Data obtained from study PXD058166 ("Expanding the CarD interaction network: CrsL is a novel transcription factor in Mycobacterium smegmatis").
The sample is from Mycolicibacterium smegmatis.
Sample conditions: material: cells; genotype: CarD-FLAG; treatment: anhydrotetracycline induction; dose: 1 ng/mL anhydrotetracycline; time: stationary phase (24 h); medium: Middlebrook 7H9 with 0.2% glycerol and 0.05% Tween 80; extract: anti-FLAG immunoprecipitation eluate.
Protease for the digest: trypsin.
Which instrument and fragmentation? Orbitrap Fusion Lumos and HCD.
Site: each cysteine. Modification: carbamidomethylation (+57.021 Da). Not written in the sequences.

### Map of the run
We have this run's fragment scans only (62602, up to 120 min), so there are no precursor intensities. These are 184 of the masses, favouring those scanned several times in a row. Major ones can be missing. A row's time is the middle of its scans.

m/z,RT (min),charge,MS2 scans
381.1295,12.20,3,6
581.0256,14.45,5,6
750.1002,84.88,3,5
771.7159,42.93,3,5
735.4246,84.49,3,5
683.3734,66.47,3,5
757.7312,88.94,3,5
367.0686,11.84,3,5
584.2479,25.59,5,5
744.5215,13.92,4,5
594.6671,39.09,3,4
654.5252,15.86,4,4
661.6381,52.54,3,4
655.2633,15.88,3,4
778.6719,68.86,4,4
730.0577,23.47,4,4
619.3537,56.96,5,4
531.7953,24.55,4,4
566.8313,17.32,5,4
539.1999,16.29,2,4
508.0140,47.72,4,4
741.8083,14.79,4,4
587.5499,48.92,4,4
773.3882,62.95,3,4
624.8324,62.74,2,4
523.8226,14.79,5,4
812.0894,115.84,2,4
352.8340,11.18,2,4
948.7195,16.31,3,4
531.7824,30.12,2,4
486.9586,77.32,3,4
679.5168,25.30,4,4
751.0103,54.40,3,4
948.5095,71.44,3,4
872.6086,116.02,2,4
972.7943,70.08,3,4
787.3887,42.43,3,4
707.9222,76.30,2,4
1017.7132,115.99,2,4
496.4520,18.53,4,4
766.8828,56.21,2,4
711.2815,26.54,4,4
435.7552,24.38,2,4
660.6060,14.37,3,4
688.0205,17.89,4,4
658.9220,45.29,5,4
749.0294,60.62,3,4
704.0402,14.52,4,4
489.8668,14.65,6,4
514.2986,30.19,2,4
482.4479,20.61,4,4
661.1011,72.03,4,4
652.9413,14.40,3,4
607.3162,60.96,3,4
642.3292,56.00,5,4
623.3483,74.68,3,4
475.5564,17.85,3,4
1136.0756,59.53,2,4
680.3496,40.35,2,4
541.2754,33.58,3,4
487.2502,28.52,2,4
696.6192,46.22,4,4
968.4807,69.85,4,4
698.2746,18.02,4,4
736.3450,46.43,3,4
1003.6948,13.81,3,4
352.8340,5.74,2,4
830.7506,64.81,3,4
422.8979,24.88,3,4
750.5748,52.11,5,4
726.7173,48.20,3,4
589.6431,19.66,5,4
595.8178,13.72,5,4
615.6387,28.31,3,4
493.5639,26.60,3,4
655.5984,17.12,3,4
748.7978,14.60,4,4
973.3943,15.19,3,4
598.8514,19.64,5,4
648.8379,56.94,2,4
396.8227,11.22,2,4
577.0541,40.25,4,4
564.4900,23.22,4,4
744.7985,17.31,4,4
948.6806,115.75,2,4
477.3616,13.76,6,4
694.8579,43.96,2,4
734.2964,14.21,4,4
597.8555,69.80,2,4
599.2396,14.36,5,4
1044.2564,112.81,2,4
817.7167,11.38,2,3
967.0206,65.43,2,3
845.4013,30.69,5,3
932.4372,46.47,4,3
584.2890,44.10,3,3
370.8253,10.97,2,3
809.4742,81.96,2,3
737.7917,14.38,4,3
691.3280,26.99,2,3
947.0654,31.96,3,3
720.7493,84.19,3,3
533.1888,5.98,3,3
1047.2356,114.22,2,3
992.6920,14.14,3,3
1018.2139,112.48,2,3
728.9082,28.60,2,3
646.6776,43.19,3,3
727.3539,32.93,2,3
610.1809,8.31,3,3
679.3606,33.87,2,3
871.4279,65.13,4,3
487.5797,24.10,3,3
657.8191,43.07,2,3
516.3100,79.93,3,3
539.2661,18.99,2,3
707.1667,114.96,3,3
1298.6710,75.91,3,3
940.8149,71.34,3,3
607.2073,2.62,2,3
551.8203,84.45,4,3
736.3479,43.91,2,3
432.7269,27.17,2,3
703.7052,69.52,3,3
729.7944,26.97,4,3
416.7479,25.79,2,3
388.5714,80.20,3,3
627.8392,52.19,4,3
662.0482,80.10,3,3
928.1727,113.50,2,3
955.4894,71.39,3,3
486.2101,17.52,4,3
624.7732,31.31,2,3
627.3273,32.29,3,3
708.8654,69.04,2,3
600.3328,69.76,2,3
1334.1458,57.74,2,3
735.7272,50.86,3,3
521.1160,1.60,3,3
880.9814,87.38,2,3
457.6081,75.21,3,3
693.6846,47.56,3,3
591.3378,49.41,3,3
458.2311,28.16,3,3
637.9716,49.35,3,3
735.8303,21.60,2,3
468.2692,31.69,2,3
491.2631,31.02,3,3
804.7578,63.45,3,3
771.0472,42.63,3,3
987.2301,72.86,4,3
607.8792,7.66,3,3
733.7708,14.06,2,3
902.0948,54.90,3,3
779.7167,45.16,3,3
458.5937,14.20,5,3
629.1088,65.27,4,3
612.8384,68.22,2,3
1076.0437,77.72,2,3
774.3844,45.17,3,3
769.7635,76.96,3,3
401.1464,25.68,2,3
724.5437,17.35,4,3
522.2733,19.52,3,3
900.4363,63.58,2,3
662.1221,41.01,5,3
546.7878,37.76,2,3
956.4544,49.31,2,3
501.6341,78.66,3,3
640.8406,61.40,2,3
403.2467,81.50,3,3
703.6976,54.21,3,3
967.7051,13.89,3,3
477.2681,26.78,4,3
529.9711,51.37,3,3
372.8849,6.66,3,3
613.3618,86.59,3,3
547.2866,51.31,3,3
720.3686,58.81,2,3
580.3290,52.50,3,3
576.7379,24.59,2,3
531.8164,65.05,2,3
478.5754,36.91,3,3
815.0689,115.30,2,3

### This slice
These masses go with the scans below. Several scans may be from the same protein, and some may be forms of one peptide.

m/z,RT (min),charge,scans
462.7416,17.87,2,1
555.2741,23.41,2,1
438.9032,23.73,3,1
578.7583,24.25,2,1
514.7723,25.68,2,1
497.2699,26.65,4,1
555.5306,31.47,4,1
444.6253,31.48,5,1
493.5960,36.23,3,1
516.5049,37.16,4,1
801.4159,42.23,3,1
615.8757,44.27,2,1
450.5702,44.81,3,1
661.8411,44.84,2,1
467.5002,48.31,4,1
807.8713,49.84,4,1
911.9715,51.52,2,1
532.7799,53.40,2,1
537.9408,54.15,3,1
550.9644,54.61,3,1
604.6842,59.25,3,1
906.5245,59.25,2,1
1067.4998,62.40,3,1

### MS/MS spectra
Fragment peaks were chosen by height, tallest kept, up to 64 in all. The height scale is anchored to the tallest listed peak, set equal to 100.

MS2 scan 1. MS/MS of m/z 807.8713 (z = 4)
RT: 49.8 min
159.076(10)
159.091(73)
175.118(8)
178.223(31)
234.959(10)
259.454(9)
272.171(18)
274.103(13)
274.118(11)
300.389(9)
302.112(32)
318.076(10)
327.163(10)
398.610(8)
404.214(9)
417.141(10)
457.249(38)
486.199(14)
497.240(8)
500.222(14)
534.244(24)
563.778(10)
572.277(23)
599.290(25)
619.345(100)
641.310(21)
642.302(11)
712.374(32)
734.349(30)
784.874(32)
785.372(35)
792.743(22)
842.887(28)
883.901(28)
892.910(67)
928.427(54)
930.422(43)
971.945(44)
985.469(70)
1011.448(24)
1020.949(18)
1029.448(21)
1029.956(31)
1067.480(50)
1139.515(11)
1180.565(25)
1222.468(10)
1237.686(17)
Ion assignments: 175.118 = y1+ | 272.171 = y2+ | 457.249 = y4+ | 572.277 = y5+ | 930.422 = y8+ | 1067.480 = y9+ | 534.244 = y9++ | 1180.565 = y10+ | 641.310 = y11++ | 734.349 = y12++ | 784.874 = y13++ | 892.910 = y15++ | 928.427 = y16++ | 971.945 = y17++ | 1029.448 = y18++ | 500.222 = b4+ | 599.290 = b5+ | 712.374 = b6+ | 985.469 = b9+ | 883.901 = y15-H2O++ | 1020.949 = y18-NH3++ | 159.076 = SA internal | 274.103 = SAD internal | 274.118 = DW-CO internal | 302.112 = DW internal | 417.141 = DWD internal | 159.091 = W immonium | 785.372 = y13++ M+1 | 1029.956 = y18++ M+1
ID: FNTHVLSADWDSATDTWTLHTEQDGQPR (confidence 99%)
Protein: Flavin-binding monooxygenase (MSMEI_1992, I7FI54)

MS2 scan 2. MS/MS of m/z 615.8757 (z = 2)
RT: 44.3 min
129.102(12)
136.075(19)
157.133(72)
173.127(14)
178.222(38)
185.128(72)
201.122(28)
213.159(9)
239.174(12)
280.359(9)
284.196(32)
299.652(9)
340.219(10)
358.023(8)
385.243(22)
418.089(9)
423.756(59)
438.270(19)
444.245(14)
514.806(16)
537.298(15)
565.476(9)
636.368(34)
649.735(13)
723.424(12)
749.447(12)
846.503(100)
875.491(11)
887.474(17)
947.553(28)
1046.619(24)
Ion assignments: 537.298 = y5+ | 636.368 = y6+ | 749.447 = y7+ | 846.503 = y8+ | 423.756 = y8++ | 947.553 = y9+ | 1046.619 = y10+ | 185.128 = b2+ | 284.196 = b3+ | 385.243 = b4+ | 129.102 = y1-H2O+ | 514.806 = y10-H2O++ | 157.133 = a2+ | 173.127 = VT-CO internal | 201.122 = VT internal | 213.159 = IV internal | 438.270 = PIVGA internal | 136.075 = Y immonium
ID: AIVTPIVGAVYK (confidence 99%)
Protein: NADP-dependent 3-hydroxy acid dehydrogenase YdfG (MSMEI_4605, I7GCS8)

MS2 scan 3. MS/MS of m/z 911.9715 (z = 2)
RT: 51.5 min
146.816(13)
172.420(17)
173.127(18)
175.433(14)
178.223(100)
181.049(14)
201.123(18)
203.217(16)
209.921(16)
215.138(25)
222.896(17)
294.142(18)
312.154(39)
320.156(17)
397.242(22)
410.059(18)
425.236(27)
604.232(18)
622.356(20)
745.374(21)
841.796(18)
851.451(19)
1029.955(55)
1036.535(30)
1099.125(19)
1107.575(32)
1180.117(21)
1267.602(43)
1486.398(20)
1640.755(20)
Ion assignments: 622.356 = y6+ | 851.451 = y9+ | 1036.535 = y11+ | 1107.575 = y12+ | 1267.602 = y13+ | 312.154 = b3-H2O+ | 425.236 = b4-H2O+ | 215.138 = a2+ | 320.156 = ATF internal
ID: EISILCANAGTATFGAVK (confidence 90%)
Protein: NADP-dependent 3-hydroxy acid dehydrogenase YdfG (MSMEI_4605, I7GCS8)

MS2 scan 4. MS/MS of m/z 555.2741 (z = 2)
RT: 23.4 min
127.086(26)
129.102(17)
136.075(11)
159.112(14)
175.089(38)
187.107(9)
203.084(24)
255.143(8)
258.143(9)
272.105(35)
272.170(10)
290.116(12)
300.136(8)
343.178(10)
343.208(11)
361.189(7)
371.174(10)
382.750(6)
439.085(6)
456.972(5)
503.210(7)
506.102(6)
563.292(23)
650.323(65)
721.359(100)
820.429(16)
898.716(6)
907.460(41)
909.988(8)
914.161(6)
Ion assignments: 272.170 = y2+ | 343.208 = y3+ | 563.292 = y5+ | 650.323 = y6+ | 721.359 = y7+ | 820.429 = y8+ | 907.460 = y9+ | 203.084 = b2+ | 290.116 = b3+ | 255.143 = y2-NH3+ | 272.105 = b3-H2O+ | 371.174 = b4-H2O+ | 175.089 = a2+ | 159.112 = SV-CO internal | 187.107 = SV internal | 258.143 = SVA internal | 136.075 = Y immonium
ID: AMSVASGYAPR (confidence 99%)
Protein: NADP-dependent 3-hydroxy acid dehydrogenase YdfG (MSMEI_4605, I7GCS8)

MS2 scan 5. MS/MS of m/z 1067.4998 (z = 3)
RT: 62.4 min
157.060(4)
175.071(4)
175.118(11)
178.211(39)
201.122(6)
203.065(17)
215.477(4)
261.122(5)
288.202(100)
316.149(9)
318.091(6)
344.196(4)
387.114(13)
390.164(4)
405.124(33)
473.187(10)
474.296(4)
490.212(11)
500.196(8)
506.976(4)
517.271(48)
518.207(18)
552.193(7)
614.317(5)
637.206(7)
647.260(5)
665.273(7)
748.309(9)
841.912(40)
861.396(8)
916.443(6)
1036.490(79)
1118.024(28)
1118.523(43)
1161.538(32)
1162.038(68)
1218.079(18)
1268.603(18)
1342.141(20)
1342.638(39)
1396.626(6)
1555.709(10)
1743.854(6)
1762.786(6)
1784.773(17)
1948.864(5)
Ion assignments: 175.118 = y1+ | 288.202 = y2+ | 517.271 = y5+ | 916.443 = y9+ | 841.912 = y15++ | 1036.490 = y18++ | 1118.024 = y19++ | 1161.538 = y20++ | 1218.079 = y21++ | 1268.603 = y22++ | 1342.141 = y23++ | 203.065 = b2+ | 405.124 = b4+ | 518.207 = b5+ | 665.273 = b6+ | 387.114 = b4-H2O+ | 500.196 = b5-H2O+ | 647.260 = b6-H2O+ | 748.309 = b7-H2O+ | 861.396 = b8-H2O+ | 175.071 = a2+ | 490.212 = a5+ | 201.122 = LS internal | 261.122 = YP internal | 316.149 = SDI internal | 318.091 = DSD internal | 390.164 = PYE internal | 1118.523 = y19++ M+1 | 1162.038 = y20++ M+1 | 1342.638 = y23++ M+1
ID: SDSDIFTLSYPYEPWTRPENVADGGDIR (confidence 90%)
Protein: Flavin-binding monooxygenase (MSMEI_1992, I7FI54)

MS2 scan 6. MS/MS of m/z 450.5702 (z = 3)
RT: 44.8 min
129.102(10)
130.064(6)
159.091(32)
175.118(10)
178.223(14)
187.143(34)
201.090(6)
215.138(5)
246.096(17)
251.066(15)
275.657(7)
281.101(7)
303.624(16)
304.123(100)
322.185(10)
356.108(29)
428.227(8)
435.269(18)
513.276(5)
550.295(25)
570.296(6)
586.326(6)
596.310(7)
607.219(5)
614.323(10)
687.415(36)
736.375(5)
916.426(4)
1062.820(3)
Ion assignments: 175.118 = y1+ | 322.185 = y2+ | 435.269 = y3+ | 550.295 = y4+ | 736.375 = y5+ | 513.276 = b5+ | 614.323 = b6+ | 596.310 = b6-H2O+ | 586.326 = a6+ | 159.091 = W immonium
ID: ERIGGTWDLFR (confidence 99%)
Protein: Flavin-binding monooxygenase (MSMEI_1992, I7FI54)

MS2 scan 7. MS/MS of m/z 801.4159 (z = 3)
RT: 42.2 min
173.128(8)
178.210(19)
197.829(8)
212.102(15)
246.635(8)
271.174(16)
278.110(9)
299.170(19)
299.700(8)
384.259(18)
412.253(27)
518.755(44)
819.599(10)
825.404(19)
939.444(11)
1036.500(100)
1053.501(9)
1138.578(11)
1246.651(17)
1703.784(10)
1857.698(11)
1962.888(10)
Ion assignments: 825.404 = y8+ | 939.444 = y9+ | 1036.500 = y10+ | 518.755 = y10++ | 1246.651 = y12+ | 299.170 = b4+ | 412.253 = b5+ | 1138.578 = b14-H2O+ | 271.174 = a4+ | 384.259 = a5+ | 212.102 = PN internal
ID: AGGILISGSAAGNSPIPNNATYAASK (confidence 60%)
Protein: NADP-dependent 3-hydroxy acid dehydrogenase YdfG (MSMEI_4605, I7GCS8), if the peptide is right

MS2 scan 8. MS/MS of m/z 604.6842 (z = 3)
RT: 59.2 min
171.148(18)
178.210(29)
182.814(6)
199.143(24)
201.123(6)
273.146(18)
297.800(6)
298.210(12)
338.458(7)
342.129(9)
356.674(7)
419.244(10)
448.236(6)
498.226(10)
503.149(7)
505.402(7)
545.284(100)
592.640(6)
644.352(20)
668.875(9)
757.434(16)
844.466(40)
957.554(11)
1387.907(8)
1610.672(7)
Ion assignments: 448.236 = y4+ | 545.284 = y5+ | 273.146 = y5++ | 644.352 = y6+ | 757.434 = y7+ | 844.466 = y8+ | 957.554 = y9+ | 199.143 = b2+ | 298.210 = b3+ | 171.148 = a2+ | 201.123 = IS internal
ID: VVVIGSGATAISLVPAMAR (confidence 90%)
Protein: Flavin-binding monooxygenase (MSMEI_1992, I7FI54)

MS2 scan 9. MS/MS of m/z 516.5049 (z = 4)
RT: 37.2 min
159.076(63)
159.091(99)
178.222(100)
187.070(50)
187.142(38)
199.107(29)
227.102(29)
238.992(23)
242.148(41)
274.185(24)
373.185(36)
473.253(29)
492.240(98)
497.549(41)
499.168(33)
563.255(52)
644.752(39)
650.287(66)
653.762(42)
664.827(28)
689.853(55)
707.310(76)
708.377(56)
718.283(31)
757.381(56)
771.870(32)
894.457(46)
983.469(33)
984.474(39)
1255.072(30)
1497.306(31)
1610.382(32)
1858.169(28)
Ion assignments: 757.381 = y7+ | 983.469 = y9+ | 492.240 = y9++ | 187.070 = b2+ | 159.076 = a2+ | 373.185 = PQF internal | 159.091 = W immonium | 984.474 = y9+ M+1
ID: GEVVHPQFWPESLDHTGK (confidence 60%)
Protein: Flavin-binding monooxygenase (MSMEI_1992, I7FI54), if the peptide is right

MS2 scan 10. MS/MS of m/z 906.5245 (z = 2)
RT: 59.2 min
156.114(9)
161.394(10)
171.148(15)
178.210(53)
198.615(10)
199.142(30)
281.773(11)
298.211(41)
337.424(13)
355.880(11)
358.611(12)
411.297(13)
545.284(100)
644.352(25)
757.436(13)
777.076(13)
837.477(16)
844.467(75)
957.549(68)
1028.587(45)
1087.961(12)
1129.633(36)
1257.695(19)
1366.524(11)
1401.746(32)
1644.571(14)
The same neutral mass as scan 8, in a different charge state and at about the same time. Recurring here: scan 8's b2+, b3+, y5+, y6+, y7+, y8+ and y9+.
Ion assignments: 545.284 = y5+ | 644.352 = y6+ | 757.436 = y7+ | 844.467 = y8+ | 957.549 = y9+ | 1028.587 = y10+ | 1129.633 = y11+ | 1257.695 = y13+ | 1401.746 = y15+ | 199.142 = b2+ | 298.211 = b3+ | 411.297 = b4+ | 837.477 = b10-H2O+ | 171.148 = a2+
ID: VVVIGSGATAISLVPAMAR (confidence 99%)
Protein: Flavin-binding monooxygenase (MSMEI_1992, I7FI54)

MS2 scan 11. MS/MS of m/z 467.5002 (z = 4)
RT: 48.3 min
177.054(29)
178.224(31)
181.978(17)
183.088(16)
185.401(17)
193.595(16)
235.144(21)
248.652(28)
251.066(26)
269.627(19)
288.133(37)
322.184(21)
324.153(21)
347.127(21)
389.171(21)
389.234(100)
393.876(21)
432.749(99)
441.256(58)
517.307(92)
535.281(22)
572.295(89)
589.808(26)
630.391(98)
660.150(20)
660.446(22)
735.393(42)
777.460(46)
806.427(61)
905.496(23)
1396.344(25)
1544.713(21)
Ion assignments: 322.184 = y2+ | 735.393 = y5+ | 806.427 = y6+ | 905.496 = y7+ | 441.256 = b4+ | 572.295 = b5+
ID: VRNAMVQYVAYHLFR (confidence 90%)
Protein: Flavin-binding monooxygenase (MSMEI_1992, I7FI54)

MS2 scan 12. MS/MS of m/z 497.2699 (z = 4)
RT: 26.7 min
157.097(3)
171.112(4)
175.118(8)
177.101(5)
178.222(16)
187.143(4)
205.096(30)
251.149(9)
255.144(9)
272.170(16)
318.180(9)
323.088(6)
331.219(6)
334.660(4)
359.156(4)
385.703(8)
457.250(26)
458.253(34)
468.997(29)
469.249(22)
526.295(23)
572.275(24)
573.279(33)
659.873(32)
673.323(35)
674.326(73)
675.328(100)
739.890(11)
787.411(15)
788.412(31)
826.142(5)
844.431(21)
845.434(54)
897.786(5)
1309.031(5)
Ion assignments: 175.118 = y1+ | 331.219 = y2+ | 526.295 = y8++ | 659.873 = y11++ | 739.890 = y12++ | 468.997 = y15++++ | 251.149 = b2+ | 334.660 = b5++ | 469.249 = y15++++ M+1
ID: IHEKCPGLTYTLLERR (confidence 90%)
Protein: Flavin-binding monooxygenase (MSMEI_1992, I7FI54)

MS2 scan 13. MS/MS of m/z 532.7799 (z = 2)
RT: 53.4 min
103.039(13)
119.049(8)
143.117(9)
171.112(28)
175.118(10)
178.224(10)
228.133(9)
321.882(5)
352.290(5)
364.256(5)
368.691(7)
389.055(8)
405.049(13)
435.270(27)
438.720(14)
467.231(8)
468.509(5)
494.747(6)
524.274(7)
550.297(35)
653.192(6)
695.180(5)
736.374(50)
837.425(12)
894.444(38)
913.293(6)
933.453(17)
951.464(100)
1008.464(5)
Relative to scan 6, the neutral mass is about 285.14 Da lighter. Shared peaks include that scan's y1+, y3+, y4+ and y5+. Shifted by that mass: that scan's b5+ to 228.133 (b3+ here).
Ion assignments: 175.118 = y1+ | 435.270 = y3+ | 550.297 = y4+ | 736.374 = y5+ | 368.691 = y5++ | 837.425 = y6+ | 894.444 = y7+ | 951.464 = y8+ | 171.112 = b2+ | 228.133 = b3+ | 438.720 = y7-H2O++ | 933.453 = y8-H2O+ | 467.231 = y8-H2O++ | 143.117 = a2+
ID: IGGTWDLFR (confidence 99%)
Protein: Flavin-binding monooxygenase (MSMEI_1992, I7FI54)

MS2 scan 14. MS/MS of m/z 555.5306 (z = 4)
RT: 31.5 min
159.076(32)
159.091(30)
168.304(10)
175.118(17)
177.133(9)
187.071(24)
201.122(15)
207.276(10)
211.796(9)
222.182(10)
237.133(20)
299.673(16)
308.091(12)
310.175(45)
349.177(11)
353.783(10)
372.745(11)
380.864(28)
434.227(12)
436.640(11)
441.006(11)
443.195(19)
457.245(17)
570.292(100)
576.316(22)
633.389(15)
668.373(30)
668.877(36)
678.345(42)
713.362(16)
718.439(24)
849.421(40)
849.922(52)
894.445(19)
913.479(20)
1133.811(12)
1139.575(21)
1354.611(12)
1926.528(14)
Ion assignments: 175.118 = y1+ | 299.673 = y5++ | 713.362 = y6+ | 913.479 = y8+ | 457.245 = y8++ | 1139.575 = y10+ | 570.292 = y10++ | 849.421 = y14++ | 678.345 = y17+++ | 187.071 = b2+ | 894.445 = b8+ | 159.076 = a2+ | 201.122 = SL internal | 237.133 = VH internal | 159.091 = W immonium | 849.922 = y14++ M+1
ID: GEVVHPQFWPESLDHTGKR (confidence 90%)
Protein: Flavin-binding monooxygenase (MSMEI_1992, I7FI54)

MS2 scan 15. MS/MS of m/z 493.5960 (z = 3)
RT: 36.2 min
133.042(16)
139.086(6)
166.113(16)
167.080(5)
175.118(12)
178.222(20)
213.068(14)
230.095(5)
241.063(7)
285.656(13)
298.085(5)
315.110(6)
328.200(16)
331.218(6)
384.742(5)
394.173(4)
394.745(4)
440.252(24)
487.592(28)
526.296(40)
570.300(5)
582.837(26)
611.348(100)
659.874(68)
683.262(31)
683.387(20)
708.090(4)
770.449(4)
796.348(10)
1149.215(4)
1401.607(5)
Compared with scan 12, this peptide measures about 507.28 Da lighter. Shared peaks include that scan's y1+, y2+, y8++ and y11++.
Ion assignments: 175.118 = y1+ | 331.218 = y2+ | 166.113 = y2++ | 526.296 = y8++ | 582.837 = y9++ | 611.348 = y10++ | 659.874 = y11++ | 440.252 = y11+++ | 315.110 = b3+ | 770.449 = y6-NH3+ | 133.042 = a1+ | 230.095 = a2+ | 487.592 = parent-H2O+++
ID: CPGLTYTLLERR (confidence 99%)
Protein: Flavin-binding monooxygenase (MSMEI_1992, I7FI54)
Looks chimeric with: CLKAPILSDSSCK [z=3] - 394.173 = y3+ | 570.300 = b5+ | 683.262 = y6+ | 683.387 = b6+ | 796.348 = y7+

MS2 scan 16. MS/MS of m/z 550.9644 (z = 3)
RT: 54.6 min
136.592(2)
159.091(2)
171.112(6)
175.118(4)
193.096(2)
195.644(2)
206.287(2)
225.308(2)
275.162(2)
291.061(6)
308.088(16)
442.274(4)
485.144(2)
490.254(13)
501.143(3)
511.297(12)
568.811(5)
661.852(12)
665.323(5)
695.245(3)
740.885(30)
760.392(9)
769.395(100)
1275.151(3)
Against scan 13, the neutral mass is about 586.33 Da heavier. The peaks in common include scan 13's b2+ and y1+. Moved by the same mass, divided by the ion's charge: that scan's y5++ to 661.852 (y10++ here).
Ion assignments: 175.118 = y1+ | 442.274 = y4+ | 511.297 = y8++ | 568.811 = y9++ | 661.852 = y10++ | 740.885 = y12++ | 769.395 = y13++ | 171.112 = b2+ | 760.392 = y13-H2O++ | 159.091 = W immonium
ID: IGGTWDLFRYPGIR (confidence 99%)
Protein: Flavin-binding monooxygenase (MSMEI_1992, I7FI54)

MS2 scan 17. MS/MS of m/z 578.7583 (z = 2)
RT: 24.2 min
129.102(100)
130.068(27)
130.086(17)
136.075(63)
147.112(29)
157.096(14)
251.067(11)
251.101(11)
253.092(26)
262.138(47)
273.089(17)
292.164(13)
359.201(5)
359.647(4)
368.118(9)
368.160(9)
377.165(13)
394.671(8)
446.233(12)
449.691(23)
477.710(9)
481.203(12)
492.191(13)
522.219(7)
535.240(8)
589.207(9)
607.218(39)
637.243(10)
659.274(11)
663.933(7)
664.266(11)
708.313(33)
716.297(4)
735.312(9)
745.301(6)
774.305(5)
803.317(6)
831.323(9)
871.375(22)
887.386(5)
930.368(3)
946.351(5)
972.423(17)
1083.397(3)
Ion assignments: 359.201 = y3+ | 446.233 = y4+ | 708.313 = y6+ | 871.375 = y7+ | 972.423 = y8+ | 535.240 = y9++ | 477.710 = y8-H2O++ | 157.096 = a2+ | 136.075 = Y immonium
ID: SPTYMMSSPR (confidence 99%)
Protein: Flavin-binding monooxygenase (MSMEI_1992, I7FI54)

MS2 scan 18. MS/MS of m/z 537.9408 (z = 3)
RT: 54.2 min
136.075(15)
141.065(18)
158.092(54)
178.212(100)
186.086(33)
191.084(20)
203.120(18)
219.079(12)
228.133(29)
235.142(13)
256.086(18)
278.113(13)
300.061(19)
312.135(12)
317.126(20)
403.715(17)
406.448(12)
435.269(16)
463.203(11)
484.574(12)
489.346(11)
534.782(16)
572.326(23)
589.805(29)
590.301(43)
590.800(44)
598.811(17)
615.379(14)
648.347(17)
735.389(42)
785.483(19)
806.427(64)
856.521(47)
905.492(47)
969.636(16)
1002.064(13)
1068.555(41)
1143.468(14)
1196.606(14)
Relative to scan 11, the neutral mass is about 255.17 Da lighter. Recurring here: that scan's y5+, y6+ and y7+. Shifted by that mass: scan 11's b4+ to 186.086 (b2+ here), b5+ to 317.126 (b3+ here).
Ion assignments: 435.269 = y3+ | 572.326 = y4+ | 735.389 = y5+ | 806.427 = y6+ | 403.715 = y6++ | 905.492 = y7+ | 1068.555 = y8+ | 534.782 = y8++ | 1196.606 = y9+ | 598.811 = y9++ | 648.347 = y10++ | 186.086 = b2+ | 317.126 = b3+ | 590.301 = y9-NH3++ | 158.092 = a2+ | 228.133 = VQ internal | 136.075 = Y immonium | 590.800 = y9-NH3++ M+1
ID: NAMVQYVAYHLFR (confidence 99%)
Protein: Flavin-binding monooxygenase (MSMEI_1992, I7FI54)

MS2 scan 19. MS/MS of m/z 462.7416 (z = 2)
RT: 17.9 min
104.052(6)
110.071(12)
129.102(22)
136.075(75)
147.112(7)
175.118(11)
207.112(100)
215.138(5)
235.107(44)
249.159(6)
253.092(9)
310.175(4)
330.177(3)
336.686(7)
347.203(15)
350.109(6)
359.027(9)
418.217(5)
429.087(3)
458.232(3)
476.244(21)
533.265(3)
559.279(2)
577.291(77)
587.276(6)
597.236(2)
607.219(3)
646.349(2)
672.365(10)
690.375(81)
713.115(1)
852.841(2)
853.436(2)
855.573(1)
Ion assignments: 175.118 = y1+ | 347.203 = y3+ | 476.244 = y4+ | 577.291 = y5+ | 690.375 = y6+ | 853.436 = y7+ | 235.107 = b2+ | 458.232 = y4-H2O+ | 559.279 = y5-H2O+ | 672.365 = y6-H2O+ | 336.686 = y6-H2O++ | 418.217 = y7-H2O++ | 330.177 = b3-H2O+ | 207.112 = a2+ | 215.138 = LT internal | 136.075 = Y immonium
ID: AYLTETAR (confidence 99%)
Protein: Flavin-binding monooxygenase (MSMEI_1992, I7FI54)

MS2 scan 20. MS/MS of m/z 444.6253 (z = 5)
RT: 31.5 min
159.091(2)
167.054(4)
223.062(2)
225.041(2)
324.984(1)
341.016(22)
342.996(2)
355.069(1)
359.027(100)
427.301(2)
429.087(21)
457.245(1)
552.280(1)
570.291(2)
Ion assignments: 457.245 = y8++ | 570.291 = y10++ | 159.091 = W immonium
ID: GEVVHPQFWPESLDHTGKR (confidence 60%)
Protein: Flavin-binding monooxygenase (MSMEI_1992, I7FI54), if the peptide is right

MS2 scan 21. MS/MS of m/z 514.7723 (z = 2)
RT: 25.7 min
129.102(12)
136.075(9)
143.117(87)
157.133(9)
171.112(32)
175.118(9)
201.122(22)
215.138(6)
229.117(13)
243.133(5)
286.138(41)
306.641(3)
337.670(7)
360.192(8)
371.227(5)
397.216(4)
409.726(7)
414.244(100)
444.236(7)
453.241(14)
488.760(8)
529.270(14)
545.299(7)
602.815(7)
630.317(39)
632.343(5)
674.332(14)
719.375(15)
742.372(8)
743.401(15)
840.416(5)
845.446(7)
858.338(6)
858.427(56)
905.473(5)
Ion assignments: 175.118 = y1+ | 414.244 = y4+ | 529.270 = y5+ | 630.317 = y6+ | 743.401 = y7+ | 858.427 = y8+ | 171.112 = b2+ | 286.138 = b3+ | 397.216 = y4-NH3+ | 840.416 = y8-H2O+ | 143.117 = a2+ | 201.122 = DL-CO internal | 215.138 = LT internal | 229.117 = DL internal
ID: AVDLTDPAAR (confidence 99%)
Protein: NADP-dependent 3-hydroxy acid dehydrogenase YdfG (MSMEI_4605, I7GCS8)

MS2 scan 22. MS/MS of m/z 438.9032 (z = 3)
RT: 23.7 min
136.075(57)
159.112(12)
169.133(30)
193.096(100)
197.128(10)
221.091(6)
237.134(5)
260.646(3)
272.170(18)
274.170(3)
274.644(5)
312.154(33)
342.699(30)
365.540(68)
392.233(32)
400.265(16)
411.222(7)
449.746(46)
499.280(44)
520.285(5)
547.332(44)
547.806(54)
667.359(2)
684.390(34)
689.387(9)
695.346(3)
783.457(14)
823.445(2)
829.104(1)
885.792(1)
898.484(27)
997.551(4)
Ion assignments: 272.170 = y2+ | 400.265 = y3+ | 547.332 = y4+ | 274.170 = y4++ | 684.390 = y5+ | 342.699 = y5++ | 783.457 = y6+ | 392.233 = y6++ | 898.484 = y7+ | 449.746 = y7++ | 997.551 = y8+ | 499.280 = y8++ | 547.806 = y9++ | 365.540 = y9+++ | 221.091 = b2+ | 667.359 = y5-NH3+ | 193.096 = a2+ | 169.133 = PV-CO internal | 197.128 = PV internal | 237.134 = VH internal | 312.154 = PVD internal | 411.222 = PVDV internal | 695.346 = PVDVHF internal | 136.075 = Y immonium
ID: GYPVDVHFKPR (confidence 99%)
Protein: Flavin-binding monooxygenase (MSMEI_1992, I7FI54)

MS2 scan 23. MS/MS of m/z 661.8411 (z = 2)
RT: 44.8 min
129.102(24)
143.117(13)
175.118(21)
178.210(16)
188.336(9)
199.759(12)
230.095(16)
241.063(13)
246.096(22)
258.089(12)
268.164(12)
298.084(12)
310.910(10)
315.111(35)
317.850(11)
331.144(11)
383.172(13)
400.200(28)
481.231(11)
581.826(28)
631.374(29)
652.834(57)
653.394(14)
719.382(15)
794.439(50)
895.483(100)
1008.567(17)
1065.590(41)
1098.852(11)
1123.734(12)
Against scan 15, this peptide measures about 156.10 Da lighter. Recurring here: that scan's b3+ and y1+. Shifted by that mass, divided by the ion's charge: scan 15's y11++ to 581.826 (y10++ here).
Ion assignments: 175.118 = y1+ | 631.374 = y5+ | 794.439 = y6+ | 895.483 = y7+ | 1008.567 = y8+ | 1065.590 = y9+ | 581.826 = y10++ | 258.089 = b2+ | 315.111 = b3+ | 230.095 = a2+ | 652.834 = parent-H2O++ | 268.164 = PGL internal
ID: CPGLTYTLLER (confidence 99%)
Protein: Flavin-binding monooxygenase (MSMEI_1992, I7FI54)

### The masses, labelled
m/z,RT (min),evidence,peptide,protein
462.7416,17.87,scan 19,AYLTETAR,Flavin-binding monooxygenase (I7FI54)
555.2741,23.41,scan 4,AMSVASGYAPR,NADP-dependent 3-hydroxy acid dehydrogenase YdfG (I7GCS8)
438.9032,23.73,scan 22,GYPVDVHFKPR,Flavin-binding monooxygenase (I7FI54)
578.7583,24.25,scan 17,SPTYMMSSPR,Flavin-binding monooxygenase (I7FI54)
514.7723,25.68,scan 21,AVDLTDPAAR,NADP-dependent 3-hydroxy acid dehydrogenase YdfG (I7GCS8)
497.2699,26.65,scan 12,IHEKCPGLTYTLLERR,Flavin-binding monooxygenase (I7FI54)
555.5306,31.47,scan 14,GEVVHPQFWPESLDHTGKR,Flavin-binding monooxygenase (I7FI54)
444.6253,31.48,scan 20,GEVVHPQFWPESLDHTGKR (uncertain),"Flavin-binding monooxygenase (I7FI54), if the peptide is right"
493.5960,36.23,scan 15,CPGLTYTLLERR,Flavin-binding monooxygenase (I7FI54)
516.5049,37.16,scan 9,GEVVHPQFWPESLDHTGK (uncertain),"Flavin-binding monooxygenase (I7FI54), if the peptide is right"
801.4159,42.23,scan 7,AGGILISGSAAGNSPIPNNATYAASK (uncertain),"NADP-dependent 3-hydroxy acid dehydrogenase YdfG (I7GCS8), if the peptide is right"
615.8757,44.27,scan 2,AIVTPIVGAVYK,NADP-dependent 3-hydroxy acid dehydrogenase YdfG (I7GCS8)
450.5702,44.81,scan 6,ERIGGTWDLFR,Flavin-binding monooxygenase (I7FI54)
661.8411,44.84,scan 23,CPGLTYTLLER,Flavin-binding monooxygenase (I7FI54)
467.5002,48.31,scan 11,VRNAMVQYVAYHLFR,Flavin-binding monooxygenase (I7FI54)
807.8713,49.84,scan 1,FNTHVLSADWDSATDTWTLHTEQDGQPR,Flavin-binding monooxygenase (I7FI54)
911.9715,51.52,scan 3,EISILCANAGTATFGAVK,NADP-dependent 3-hydroxy acid dehydrogenase YdfG (I7GCS8)
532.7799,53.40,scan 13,IGGTWDLFR,Flavin-binding monooxygenase (I7FI54)
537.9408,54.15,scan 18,NAMVQYVAYHLFR,Flavin-binding monooxygenase (I7FI54)
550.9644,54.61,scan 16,IGGTWDLFRYPGIR,Flavin-binding monooxygenase (I7FI54)
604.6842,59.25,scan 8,VVVIGSGATAISLVPAMAR,Flavin-binding monooxygenase (I7FI54)
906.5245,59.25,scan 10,VVVIGSGATAISLVPAMAR,Flavin-binding monooxygenase (I7FI54)
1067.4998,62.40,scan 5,SDSDIFTLSYPYEPWTRPENVADGGDIR,Flavin-binding monooxygenase (I7FI54)

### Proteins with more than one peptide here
- Scans 1, 5, 6, 8, 10, 11, 12, 13, 14, 15, 16, 17, 18, 19, 22 and 23: 15 peptides of Flavin-binding monooxygenase (MSMEI_1992, I7FI54). These scans cover residues 30-97, 107-134, 166-203, 214-223, 246-260 and 281-291 of its 519 residues. Scans 9 and 20 may belong here too.
- Scans 2, 3, 4 and 21: 4 peptides of NADP-dependent 3-hydroxy acid dehydrogenase YdfG (MSMEI_4605, I7GCS8). These scans cover residues 65-74, 85-102 and 241-263 of its 268 residues. Scan 7 may belong here too.